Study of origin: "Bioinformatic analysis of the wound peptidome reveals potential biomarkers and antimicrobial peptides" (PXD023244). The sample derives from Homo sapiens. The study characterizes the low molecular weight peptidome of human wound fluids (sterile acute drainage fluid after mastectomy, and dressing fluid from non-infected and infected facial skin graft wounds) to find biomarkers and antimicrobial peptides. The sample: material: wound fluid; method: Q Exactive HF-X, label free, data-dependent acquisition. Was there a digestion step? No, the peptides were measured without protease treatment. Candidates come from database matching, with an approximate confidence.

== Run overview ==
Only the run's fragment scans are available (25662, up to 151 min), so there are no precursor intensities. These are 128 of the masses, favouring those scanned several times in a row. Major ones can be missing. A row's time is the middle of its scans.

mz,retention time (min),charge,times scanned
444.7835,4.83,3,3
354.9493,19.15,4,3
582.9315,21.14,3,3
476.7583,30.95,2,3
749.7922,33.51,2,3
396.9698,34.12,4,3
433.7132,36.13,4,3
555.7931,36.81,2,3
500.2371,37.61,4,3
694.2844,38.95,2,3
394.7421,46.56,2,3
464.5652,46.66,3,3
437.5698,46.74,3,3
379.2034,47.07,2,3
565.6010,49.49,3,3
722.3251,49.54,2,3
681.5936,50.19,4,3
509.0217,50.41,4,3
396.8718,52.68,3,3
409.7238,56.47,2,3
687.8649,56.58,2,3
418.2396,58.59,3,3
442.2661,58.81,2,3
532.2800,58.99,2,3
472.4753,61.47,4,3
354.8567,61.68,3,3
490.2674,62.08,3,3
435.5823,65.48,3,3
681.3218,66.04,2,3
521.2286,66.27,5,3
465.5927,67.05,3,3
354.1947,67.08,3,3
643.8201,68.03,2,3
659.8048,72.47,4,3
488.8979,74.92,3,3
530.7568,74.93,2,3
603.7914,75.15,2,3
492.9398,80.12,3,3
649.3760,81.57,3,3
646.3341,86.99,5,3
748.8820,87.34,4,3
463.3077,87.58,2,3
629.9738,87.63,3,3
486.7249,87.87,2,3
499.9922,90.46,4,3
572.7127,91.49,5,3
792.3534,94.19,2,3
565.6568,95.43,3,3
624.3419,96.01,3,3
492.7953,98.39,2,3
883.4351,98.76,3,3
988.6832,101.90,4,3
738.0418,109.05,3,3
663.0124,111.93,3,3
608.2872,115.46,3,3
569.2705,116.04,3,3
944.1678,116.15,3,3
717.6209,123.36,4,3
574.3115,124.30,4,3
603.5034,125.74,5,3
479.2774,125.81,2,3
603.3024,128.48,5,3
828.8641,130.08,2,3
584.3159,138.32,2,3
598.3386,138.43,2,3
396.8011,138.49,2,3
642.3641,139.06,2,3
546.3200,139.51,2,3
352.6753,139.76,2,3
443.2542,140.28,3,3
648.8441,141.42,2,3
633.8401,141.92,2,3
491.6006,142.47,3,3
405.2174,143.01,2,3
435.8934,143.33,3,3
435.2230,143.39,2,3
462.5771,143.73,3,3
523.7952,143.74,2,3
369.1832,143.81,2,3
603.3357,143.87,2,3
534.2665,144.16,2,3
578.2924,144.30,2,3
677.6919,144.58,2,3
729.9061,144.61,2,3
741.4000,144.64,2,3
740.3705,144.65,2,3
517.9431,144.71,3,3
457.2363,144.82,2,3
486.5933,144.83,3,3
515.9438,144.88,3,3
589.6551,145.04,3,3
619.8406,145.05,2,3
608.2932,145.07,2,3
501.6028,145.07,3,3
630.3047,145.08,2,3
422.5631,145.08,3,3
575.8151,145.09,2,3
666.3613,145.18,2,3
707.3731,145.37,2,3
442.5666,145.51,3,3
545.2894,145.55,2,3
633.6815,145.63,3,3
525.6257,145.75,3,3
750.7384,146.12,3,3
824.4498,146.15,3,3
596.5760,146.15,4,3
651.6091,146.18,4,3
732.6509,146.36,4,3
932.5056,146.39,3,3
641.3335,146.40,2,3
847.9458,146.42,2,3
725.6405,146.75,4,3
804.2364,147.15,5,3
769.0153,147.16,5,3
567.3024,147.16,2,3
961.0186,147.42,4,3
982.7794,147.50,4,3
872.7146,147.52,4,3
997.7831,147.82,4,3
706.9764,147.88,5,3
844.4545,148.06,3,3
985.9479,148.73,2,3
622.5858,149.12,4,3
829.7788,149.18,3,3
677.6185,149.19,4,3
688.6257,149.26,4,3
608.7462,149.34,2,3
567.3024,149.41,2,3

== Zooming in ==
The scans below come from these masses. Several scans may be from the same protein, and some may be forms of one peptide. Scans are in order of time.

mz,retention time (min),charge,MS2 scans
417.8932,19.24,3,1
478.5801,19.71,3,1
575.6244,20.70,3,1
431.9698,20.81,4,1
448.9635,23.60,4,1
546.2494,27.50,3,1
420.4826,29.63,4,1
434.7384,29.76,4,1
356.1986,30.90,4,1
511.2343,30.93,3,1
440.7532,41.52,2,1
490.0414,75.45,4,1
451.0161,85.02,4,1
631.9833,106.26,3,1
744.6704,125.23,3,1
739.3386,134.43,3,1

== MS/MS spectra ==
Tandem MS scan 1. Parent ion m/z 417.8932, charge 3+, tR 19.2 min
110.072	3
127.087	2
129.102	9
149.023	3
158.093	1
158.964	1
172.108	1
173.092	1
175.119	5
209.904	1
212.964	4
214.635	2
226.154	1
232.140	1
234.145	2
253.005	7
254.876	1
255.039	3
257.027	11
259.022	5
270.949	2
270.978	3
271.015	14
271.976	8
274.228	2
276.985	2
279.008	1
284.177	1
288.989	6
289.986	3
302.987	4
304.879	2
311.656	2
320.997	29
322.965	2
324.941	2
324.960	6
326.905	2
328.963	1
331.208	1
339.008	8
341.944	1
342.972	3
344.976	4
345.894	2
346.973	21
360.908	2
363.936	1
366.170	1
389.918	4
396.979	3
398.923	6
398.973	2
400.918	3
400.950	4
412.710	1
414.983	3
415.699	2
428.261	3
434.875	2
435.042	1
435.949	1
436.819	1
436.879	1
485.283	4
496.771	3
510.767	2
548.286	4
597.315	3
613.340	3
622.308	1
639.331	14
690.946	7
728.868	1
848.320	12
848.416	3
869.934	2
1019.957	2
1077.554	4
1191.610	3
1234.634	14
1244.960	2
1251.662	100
Candidate: RGPRGDQGPVGR
Confidence: 90%
Protein: Collagen alpha-2(I) chain (COL1A2, P08123)
Annotation: 175.119 (y1); 232.140 (y2); 331.208 (y3); 428.261 (y4); 214.635 (y4++); 485.283 (y5); 613.340 (y6); 548.286 (y11++); 234.145 (b4++); 639.331 (b6); 412.710 (b8++); 510.767 (b10++); 1077.554 (b11); 158.093 (y1-NH3); 622.308 (b6-NH3); 311.656 (b6-NH3++); 1251.662 (precursor)

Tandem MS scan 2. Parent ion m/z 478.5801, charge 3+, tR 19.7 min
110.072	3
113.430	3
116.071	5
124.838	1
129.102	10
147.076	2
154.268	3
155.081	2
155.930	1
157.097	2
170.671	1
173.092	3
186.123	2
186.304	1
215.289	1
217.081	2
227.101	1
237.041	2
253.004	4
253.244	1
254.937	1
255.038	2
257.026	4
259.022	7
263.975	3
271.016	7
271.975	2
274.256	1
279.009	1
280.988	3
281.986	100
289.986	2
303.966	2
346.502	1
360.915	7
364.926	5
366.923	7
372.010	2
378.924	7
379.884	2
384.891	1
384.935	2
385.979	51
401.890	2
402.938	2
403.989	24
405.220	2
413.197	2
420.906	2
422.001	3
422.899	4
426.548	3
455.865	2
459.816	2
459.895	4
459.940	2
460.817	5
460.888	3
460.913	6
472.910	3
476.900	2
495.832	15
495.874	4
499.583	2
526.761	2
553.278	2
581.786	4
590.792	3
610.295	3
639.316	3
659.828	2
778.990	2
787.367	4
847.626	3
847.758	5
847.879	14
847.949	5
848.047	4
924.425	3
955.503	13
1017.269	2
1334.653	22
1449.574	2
Candidate: VGPAGKHGNRGETGP
Confidence: 90%
Protein: Collagen alpha-2(I) chain (COL1A2, P08123)
Annotation: 116.071 (y1); 173.092 (y2); 787.367 (y8); 924.425 (y9); 526.761 (y10++); 590.792 (y12++); 639.316 (y13++); 426.548 (y13+++); 1334.653 (y14); 157.097 (b2); 659.828 (b14++); 155.081 (y2-H2O); 581.786 (y12-H2O++); 129.102 (a2); 110.072 (imm H)

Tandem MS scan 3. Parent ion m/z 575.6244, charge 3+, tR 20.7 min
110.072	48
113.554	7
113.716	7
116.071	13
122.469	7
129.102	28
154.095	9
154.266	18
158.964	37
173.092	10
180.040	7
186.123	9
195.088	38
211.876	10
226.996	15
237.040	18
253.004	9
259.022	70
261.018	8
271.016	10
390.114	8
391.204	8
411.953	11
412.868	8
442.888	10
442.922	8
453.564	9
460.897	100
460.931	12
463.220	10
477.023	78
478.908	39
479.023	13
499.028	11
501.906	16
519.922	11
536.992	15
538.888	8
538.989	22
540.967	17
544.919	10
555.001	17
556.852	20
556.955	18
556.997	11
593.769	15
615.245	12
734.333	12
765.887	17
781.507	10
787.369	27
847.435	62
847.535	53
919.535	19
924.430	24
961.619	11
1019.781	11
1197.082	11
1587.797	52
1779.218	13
Compared with scan 2, this peptide measures about 291.13 Da heavier. Shared peaks include that scan's y1, y2, y8 and y9.
Candidate: HGPVGPAGKHGNRGETGP
Confidence: 90%
Protein: Collagen alpha-2(I) chain (COL1A2, P08123)
Annotation: 116.071 (y1); 173.092 (y2); 787.369 (y8); 924.430 (y9); 765.887 (y16++); 1587.797 (y17); 195.088 (b2); 391.204 (b4); 110.072 (imm H)

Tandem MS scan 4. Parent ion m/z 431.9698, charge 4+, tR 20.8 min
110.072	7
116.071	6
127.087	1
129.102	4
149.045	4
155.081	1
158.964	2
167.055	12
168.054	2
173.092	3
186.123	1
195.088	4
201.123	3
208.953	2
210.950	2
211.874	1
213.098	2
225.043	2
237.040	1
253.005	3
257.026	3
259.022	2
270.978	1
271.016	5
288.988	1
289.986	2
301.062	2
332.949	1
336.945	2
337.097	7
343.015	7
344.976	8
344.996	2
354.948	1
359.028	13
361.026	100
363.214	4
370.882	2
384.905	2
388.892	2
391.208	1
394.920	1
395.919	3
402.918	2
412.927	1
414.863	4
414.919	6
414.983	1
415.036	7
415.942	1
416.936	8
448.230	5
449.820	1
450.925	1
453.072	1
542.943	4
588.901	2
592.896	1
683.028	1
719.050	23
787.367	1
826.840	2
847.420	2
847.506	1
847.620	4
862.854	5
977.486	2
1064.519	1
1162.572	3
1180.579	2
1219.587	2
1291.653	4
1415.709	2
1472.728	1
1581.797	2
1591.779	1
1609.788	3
The same neutral mass as scan 3, in a different charge state and at about the same time. The peaks in common include scan 3's b2, b4, y1, y2 and y8.
Candidate: HGPVGPAGKHGNRGETGP
Confidence: 90%
Protein: Collagen alpha-2(I) chain (COL1A2, P08123)
Annotation: 116.071 (y1); 173.092 (y2); 787.367 (y8); 1180.579 (y12); 195.088 (b2); 391.208 (b4); 448.230 (b5); 1609.788 (b17); 155.081 (y2-H2O); 1162.572 (y12-H2O); 1415.709 (y15-H2O); 1591.779 (b17-H2O); 363.214 (a4); 1581.797 (a17); 110.072 (imm H)

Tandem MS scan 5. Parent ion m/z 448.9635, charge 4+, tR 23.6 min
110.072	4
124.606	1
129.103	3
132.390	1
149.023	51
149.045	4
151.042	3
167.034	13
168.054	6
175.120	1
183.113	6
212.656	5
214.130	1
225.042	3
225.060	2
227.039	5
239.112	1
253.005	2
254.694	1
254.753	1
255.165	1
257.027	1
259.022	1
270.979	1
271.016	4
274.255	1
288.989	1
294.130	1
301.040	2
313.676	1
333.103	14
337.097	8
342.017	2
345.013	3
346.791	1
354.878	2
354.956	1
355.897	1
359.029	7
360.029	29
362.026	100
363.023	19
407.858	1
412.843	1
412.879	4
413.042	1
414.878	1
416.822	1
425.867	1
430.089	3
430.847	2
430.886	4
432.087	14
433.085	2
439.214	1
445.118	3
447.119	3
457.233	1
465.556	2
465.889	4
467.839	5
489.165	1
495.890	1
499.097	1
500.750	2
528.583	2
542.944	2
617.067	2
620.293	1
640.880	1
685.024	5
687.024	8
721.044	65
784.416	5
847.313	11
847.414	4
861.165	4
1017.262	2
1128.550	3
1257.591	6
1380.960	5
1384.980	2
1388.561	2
Candidate: (-17.03)-QVSTHEQSESAHGRTR
Confidence: 90%
Protein: Filaggrin (FLG, P20930)
Annotation: 175.120 (y1); 313.676 (y5++); 784.416 (y7); 457.233 (y8++); 500.750 (y9++); 1128.550 (y10); 1257.591 (y11); 465.556 (y12+++); 620.293 (y11-H2O++); 183.113 (a2); 110.072 (imm H); 465.889 (y12+++ isotope)

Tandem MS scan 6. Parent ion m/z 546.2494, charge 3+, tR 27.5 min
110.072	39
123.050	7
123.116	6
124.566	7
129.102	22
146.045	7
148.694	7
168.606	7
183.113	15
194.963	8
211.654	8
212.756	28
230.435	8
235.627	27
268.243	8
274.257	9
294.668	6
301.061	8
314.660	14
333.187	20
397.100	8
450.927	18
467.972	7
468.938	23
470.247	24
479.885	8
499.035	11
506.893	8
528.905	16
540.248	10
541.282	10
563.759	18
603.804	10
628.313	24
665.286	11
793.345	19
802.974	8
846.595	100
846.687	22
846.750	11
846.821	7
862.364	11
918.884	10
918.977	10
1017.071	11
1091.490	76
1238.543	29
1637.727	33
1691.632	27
Candidate: (-17.03)-QVSTHEQSESAHGRT
Confidence: 99%
Protein: Filaggrin (FLG, P20930)
Annotation: 333.187 (y3); 470.247 (y4); 235.627 (y4++); 541.282 (y5); 628.313 (y6); 314.660 (y6++); 1238.543 (y11); 665.286 (b6); 793.345 (b7); 862.364 (b8-H2O); 183.113 (a2); 540.248 (precursor-H2O+++); 110.072 (imm H)

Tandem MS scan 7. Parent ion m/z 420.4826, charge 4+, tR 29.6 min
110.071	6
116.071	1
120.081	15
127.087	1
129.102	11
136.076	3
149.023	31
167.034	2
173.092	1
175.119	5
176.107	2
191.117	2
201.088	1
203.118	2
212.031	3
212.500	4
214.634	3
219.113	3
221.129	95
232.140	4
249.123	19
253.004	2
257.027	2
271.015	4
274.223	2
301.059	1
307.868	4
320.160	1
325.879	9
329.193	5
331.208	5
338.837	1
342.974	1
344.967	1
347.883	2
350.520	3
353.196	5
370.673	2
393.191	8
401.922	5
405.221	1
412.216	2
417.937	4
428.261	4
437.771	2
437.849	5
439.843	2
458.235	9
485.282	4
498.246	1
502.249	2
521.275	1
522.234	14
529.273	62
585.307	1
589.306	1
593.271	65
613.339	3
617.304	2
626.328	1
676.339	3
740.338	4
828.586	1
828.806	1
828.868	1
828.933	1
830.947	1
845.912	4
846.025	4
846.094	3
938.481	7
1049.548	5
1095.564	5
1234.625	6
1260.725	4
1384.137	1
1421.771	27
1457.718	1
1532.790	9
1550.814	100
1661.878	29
Compared with scan 1, the neutral mass is about 427.24 Da heavier. Shared peaks include that scan's y1, y2, y3, y4, y4++, y5 and y6. Moved by the same mass, divided by the ion's charge: that scan's b8++ to 626.328 (b12++ here).
Candidate: KEGLRGPRGDQGPVGR
Confidence: 99%
Protein: Collagen alpha-2(I) chain (COL1A2, P08123)
Annotation: 175.119 (y1); 232.140 (y2); 331.208 (y3); 428.261 (y4); 214.634 (y4++); 485.282 (y5); 613.339 (y6); 1095.564 (y11); 1421.771 (y14); 1550.814 (y15); 626.328 (b12++); 1532.790 (y15-H2O); 1049.548 (b10-NH3); 589.306 (b11-NH3++); 1234.625 (b12-NH3)

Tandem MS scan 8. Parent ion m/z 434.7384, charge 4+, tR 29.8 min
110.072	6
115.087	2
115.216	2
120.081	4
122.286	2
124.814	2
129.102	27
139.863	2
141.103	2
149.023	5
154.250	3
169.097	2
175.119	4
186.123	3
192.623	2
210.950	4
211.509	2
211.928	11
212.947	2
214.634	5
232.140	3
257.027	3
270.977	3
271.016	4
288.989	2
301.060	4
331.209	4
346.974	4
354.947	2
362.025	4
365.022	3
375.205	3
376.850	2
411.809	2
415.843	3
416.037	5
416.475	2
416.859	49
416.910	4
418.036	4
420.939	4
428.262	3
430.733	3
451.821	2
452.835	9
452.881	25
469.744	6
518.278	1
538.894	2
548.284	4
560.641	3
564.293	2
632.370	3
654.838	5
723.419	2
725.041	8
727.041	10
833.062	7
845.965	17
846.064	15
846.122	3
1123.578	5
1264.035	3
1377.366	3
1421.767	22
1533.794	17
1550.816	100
Relative to scan 7, this peptide measures about 57.02 Da heavier. The peaks in common include that scan's y1, y2, y3, y4, y4++, y14 and y15. Moved by the same mass, divided by the ion's charge: scan 7's b12++ to 654.838 (b13++ here).
Candidate: GKEGLRGPRGDQGPVGR
Confidence: 99%
Protein: Collagen alpha-2(I) chain (COL1A2, P08123)
Annotation: 175.119 (y1); 232.140 (y2); 331.209 (y3); 428.262 (y4); 214.634 (y4++); 548.284 (y11++); 1421.767 (y14); 1550.816 (y15); 186.123 (b2); 1123.578 (b11); 375.205 (b11+++); 654.838 (b13++); 1533.794 (y15-NH3); 169.097 (b2-NH3)

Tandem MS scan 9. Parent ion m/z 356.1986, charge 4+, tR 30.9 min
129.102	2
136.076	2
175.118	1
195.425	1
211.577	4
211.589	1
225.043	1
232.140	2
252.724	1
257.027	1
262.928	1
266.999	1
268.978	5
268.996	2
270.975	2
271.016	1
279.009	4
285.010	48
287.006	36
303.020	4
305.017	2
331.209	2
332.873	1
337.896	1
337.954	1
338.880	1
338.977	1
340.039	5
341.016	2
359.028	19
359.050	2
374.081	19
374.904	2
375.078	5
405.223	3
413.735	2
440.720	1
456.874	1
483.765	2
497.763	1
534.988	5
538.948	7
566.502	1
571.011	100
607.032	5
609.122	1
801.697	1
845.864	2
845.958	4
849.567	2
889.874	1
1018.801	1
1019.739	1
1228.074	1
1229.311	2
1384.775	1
Against scan 1, the neutral mass is about 170.11 Da heavier. The peaks in common include that scan's y1, y2 and y3. Shifted by that mass, divided by the ion's charge: that scan's b8++ to 497.763 (b10++ here).
Candidate: GLRGPRGDQGPVGR
Confidence: 90%
Protein: Collagen alpha-2(I) chain (COL1A2, P08123)
Annotation: 175.118 (y1); 232.140 (y2); 331.209 (y3); 405.223 (b8++); 497.763 (b10++)

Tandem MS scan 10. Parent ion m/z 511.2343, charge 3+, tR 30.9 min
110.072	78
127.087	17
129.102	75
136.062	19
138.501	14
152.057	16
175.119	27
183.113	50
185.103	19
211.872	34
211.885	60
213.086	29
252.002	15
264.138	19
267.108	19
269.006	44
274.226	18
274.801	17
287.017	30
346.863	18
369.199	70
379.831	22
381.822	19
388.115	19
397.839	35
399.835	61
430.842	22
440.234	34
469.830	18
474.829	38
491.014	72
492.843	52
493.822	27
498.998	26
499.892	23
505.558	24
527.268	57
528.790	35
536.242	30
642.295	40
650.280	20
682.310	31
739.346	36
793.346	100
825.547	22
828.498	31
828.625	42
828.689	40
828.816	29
Candidate: (-17.03)-QVSTHEQPDSAHGR
Confidence: 99%
Protein: Filaggrin (FLG, P20930)
Annotation: 175.119 (y1); 369.199 (y3); 185.103 (y3++); 440.234 (y4); 527.268 (y5); 264.138 (y5++); 642.295 (y6); 739.346 (y7); 536.242 (b5); 793.346 (b7); 183.113 (a2); 505.558 (precursor-NH3+++); 110.072 (imm H)

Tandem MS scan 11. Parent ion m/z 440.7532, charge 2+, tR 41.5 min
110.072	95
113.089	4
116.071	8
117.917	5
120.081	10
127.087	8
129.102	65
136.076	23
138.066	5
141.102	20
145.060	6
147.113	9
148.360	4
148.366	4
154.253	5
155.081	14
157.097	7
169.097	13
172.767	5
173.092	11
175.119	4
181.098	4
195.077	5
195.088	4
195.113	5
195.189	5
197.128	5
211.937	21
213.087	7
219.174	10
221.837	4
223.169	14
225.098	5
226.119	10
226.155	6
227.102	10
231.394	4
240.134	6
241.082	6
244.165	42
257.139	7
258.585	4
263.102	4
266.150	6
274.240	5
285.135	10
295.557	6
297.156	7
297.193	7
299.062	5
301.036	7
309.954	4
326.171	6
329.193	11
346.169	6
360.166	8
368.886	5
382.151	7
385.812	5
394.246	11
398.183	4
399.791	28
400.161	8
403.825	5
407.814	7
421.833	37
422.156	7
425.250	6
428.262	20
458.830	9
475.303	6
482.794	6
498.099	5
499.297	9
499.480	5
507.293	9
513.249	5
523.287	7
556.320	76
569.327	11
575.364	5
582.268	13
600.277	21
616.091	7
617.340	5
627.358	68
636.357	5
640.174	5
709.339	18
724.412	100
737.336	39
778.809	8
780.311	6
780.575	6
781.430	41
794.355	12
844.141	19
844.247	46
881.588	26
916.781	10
Candidate: VGPAGAVGPR
Confidence: 99%
Protein: Collagen alpha-2(I) chain (COL1A2, P08123)
Annotation: 175.119 (y1); 329.193 (y3); 428.262 (y4); 499.297 (y5); 556.320 (y6); 627.358 (y7); 724.412 (y8); 781.430 (y9); 157.097 (b2); 129.102 (a2); 226.155 (a3); 226.119 (int. GPA); 297.156 (int. PAGA)

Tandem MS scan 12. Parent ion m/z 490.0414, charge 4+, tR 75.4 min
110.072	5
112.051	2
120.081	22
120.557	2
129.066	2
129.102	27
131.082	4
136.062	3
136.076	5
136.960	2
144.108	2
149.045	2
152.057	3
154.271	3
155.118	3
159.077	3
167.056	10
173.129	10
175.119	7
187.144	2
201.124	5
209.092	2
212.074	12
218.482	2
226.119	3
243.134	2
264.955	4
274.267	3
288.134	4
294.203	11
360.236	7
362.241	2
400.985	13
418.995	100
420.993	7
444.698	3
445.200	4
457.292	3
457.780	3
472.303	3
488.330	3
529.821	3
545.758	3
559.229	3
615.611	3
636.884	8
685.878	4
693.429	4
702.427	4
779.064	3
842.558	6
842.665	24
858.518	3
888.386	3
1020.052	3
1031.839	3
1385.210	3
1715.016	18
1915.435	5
Candidate: (+42.01)-SLSNKLTLDKLDVKGKR
Confidence: 99%
Protein: Phosphoglycerate kinase 1 (PGK1, P00558)
Annotation: 175.119 (y1); 360.236 (y3); 488.330 (y4); 294.203 (y5++); 702.427 (y6); 472.303 (y8++); 529.821 (y9++); 636.884 (y11++); 693.429 (y12++); 1715.016 (y15); 457.780 (y16++++); 243.134 (b2); 685.878 (b12++)

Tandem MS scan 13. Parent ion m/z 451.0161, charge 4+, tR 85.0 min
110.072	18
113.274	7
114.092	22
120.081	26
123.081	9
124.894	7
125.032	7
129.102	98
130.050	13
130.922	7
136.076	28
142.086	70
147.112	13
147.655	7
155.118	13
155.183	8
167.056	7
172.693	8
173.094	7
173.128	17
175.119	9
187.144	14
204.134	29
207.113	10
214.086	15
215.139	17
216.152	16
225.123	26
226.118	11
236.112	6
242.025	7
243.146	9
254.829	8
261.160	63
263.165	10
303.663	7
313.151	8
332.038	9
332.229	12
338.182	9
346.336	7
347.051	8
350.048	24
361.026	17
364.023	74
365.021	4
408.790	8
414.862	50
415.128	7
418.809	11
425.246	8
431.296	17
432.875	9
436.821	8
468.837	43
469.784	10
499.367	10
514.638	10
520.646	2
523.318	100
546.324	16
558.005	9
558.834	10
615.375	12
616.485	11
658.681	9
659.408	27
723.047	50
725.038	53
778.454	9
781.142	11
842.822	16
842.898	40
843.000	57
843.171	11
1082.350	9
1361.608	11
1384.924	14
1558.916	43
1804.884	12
Against scan 12, this peptide measures about 156.10 Da lighter. Shifted by that mass, divided by the ion's charge: that scan's y3 to 204.134 (y2 here), y4 to 332.229 (y3 here), y5++ to 216.152 (y4++ here), y6 to 546.324 (y5 here), y11++ to 558.834 (y10++ here).
Candidate: (+42.01)-SLSNKLTLDKLDVKGK
Confidence: 99%
Protein: Phosphoglycerate kinase 1 (PGK1, P00558)
Annotation: 147.112 (y1); 204.134 (y2); 332.229 (y3); 431.296 (y4); 216.152 (y4++); 546.324 (y5); 659.408 (y6); 558.834 (y10++); 615.375 (y11++); 1558.916 (y14); 558.005 (y15+++); 130.050 (b1); 129.102 (y1-H2O); 225.123 (b2-H2O); 215.139 (a2)

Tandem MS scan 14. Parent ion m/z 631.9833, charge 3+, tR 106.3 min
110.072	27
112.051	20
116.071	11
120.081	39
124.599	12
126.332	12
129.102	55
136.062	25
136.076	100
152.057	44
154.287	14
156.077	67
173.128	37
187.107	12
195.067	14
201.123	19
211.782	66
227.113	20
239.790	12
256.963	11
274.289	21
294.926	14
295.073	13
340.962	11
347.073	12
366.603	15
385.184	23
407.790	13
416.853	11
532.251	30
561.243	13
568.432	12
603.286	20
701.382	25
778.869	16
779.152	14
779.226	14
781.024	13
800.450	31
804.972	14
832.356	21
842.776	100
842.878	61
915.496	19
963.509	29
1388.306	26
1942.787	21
Candidate: SLSKLGDVYVNDAFGTAH
Confidence: 99%
Protein: Phosphoglycerate kinase 1 (PGK1, P00558) (or a close relative)
Annotation: 156.077 (y1); 227.113 (y2); 385.184 (y4); 532.251 (y5); 603.286 (y6); 832.356 (y8); 201.123 (b2); 701.382 (b7); 800.450 (b8); 963.509 (b9); 173.128 (a2); 110.072 (imm H); 120.081 (imm F); 136.076 (imm Y)

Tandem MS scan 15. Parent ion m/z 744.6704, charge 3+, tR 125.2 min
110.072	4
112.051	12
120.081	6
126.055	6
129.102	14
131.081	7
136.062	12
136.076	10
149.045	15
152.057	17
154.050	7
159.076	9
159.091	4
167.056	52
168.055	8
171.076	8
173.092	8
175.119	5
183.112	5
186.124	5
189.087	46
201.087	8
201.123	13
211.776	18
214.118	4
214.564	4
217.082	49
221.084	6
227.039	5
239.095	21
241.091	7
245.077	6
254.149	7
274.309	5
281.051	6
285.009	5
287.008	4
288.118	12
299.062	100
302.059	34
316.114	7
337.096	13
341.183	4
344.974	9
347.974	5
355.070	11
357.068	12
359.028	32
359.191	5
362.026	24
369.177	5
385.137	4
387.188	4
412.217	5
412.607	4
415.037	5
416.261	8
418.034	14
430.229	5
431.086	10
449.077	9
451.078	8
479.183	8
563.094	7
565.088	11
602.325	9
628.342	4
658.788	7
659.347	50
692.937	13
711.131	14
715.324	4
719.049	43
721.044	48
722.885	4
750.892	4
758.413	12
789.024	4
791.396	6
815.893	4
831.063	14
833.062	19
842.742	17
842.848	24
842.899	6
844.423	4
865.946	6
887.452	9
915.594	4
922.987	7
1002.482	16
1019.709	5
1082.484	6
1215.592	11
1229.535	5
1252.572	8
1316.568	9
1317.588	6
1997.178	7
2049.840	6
Candidate: SEAEDASLLSFMQGYM(+15.99)KHAT
Confidence: 50%
Other contenders: SEAEDASLLSFM(+15.99)QGYMKHAT [40%]
The fragments leave the site open.
Protein: Apolipoprotein C-III (APOC3, P02656)
Annotation for the leading candidate: 1082.484 (y9); 1229.535 (y10); 1316.568 (y11); 658.788 (y11++); 715.324 (y12++); 217.082 (b2); 288.118 (b3); 173.092 (y2-H2O); 1252.572 (y11-CH4SO); 189.087 (a2); 110.072 (imm H); 120.081 (imm F); 136.076 (imm Y)

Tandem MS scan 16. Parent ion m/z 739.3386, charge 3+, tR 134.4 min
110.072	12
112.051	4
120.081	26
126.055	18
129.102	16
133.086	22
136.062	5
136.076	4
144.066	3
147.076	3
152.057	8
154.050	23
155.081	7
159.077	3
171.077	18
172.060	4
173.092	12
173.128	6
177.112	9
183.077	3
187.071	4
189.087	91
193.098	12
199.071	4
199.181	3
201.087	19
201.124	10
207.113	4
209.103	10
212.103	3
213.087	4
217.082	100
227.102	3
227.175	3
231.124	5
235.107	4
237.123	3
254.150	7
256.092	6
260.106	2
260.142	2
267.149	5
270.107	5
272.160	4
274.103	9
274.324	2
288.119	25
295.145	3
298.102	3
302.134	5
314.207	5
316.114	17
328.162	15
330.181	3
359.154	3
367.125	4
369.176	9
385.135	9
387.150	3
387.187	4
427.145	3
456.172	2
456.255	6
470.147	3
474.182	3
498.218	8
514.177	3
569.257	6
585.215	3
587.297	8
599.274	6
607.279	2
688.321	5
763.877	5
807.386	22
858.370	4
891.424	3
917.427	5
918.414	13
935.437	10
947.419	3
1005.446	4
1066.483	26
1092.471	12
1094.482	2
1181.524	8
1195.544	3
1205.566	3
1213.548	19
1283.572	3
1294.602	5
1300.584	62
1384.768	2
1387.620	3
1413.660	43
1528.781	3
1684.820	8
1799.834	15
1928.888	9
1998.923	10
Candidate: SEAEDASLLSFMQGYMKHAT
Confidence: 99%
Protein: Apolipoprotein C-III (APOC3, P02656)
Annotation: 328.162 (y3); 456.255 (y4); 587.297 (y5); 807.386 (y7); 935.437 (y8); 1066.483 (y9); 1213.548 (y10); 607.279 (y10++); 1300.584 (y11); 1413.660 (y12); 763.877 (y13++); 1684.820 (y15); 1799.834 (y16); 1928.888 (y17); 217.082 (b2); 288.119 (b3); 173.092 (y2-H2O); 917.427 (y8-H2O); 918.414 (y8-NH3); 1195.544 (y10-H2O); 891.424 (y16-H2O++); 199.071 (b2-H2O); 270.107 (b3-H2O); 514.177 (b5-H2O); 585.215 (b6-H2O); 189.087 (a2); 159.077 (int. AS); 173.128 (int. SL-CO); 183.077 (int. EA-H2O); 187.071 (int. DA); 199.181 (int. LL-CO); 201.087 (int. EA); 201.124 (int. SL); 207.113 (int. SF-CO); 209.103 (int. HA); 227.175 (int. LL); 235.107 (int. SF); 254.150 (int. ASL-H2O); 256.092 (int. DAS-H2O); 260.106 (int. MQ); 260.142 (int. MK); 272.160 (int. ASL); 274.103 (int. DAS); 298.102 (int. AED-H2O); 314.207 (int. SLL); 316.114 (int. AED); 387.150 (int. AEDA); 387.187 (int. DASL); 110.072 (imm H); 120.081 (imm F); 136.076 (imm Y)

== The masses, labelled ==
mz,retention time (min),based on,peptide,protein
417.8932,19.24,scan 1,RGPRGDQGPVGR,COL1A2
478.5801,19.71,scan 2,VGPAGKHGNRGETGP,COL1A2
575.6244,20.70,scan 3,HGPVGPAGKHGNRGETGP,COL1A2
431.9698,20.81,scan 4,HGPVGPAGKHGNRGETGP,COL1A2
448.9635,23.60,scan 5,(-17.03)-QVSTHEQSESAHGRTR,FLG
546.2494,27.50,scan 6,(-17.03)-QVSTHEQSESAHGRT,FLG
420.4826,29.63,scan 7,KEGLRGPRGDQGPVGR,COL1A2
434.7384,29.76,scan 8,GKEGLRGPRGDQGPVGR,COL1A2
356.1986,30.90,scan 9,GLRGPRGDQGPVGR,COL1A2
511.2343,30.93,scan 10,(-17.03)-QVSTHEQPDSAHGR,FLG
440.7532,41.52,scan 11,VGPAGAVGPR,COL1A2
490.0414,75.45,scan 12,(+42.01)-SLSNKLTLDKLDVKGKR,PGK1
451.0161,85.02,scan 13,(+42.01)-SLSNKLTLDKLDVKGK,PGK1
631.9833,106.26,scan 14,SLSKLGDVYVNDAFGTAH,PGK1 (or a close relative)
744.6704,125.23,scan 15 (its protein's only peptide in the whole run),SEAEDASLLSFMQGYM(+15.99)KHAT (site uncertain),APOC3 (rests on one peptide)
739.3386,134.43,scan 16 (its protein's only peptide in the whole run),SEAEDASLLSFMQGYMKHAT,APOC3 (rests on one peptide)

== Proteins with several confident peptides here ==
- Scans 1, 2, 3, 4, 7, 8, 9 and 11: 7 peptides of Collagen alpha-2(I) chain (COL1A2, P08123). These scans cover residues 814-830, 966-983 and 987-996 of its 1366 residues.
- Scans 5, 6 and 10: 3 peptides of Filaggrin (FLG, P20930). These scans cover residues 471-484 and 1120-1135 of its 4061 residues.
- Scans 12, 13 and 14: 3 peptides of Phosphoglycerate kinase 1 (PGK1, P00558). These scans cover residues 2-18 and 153-170 of its 417 residues. 1 of the peptides could also come from a close relative.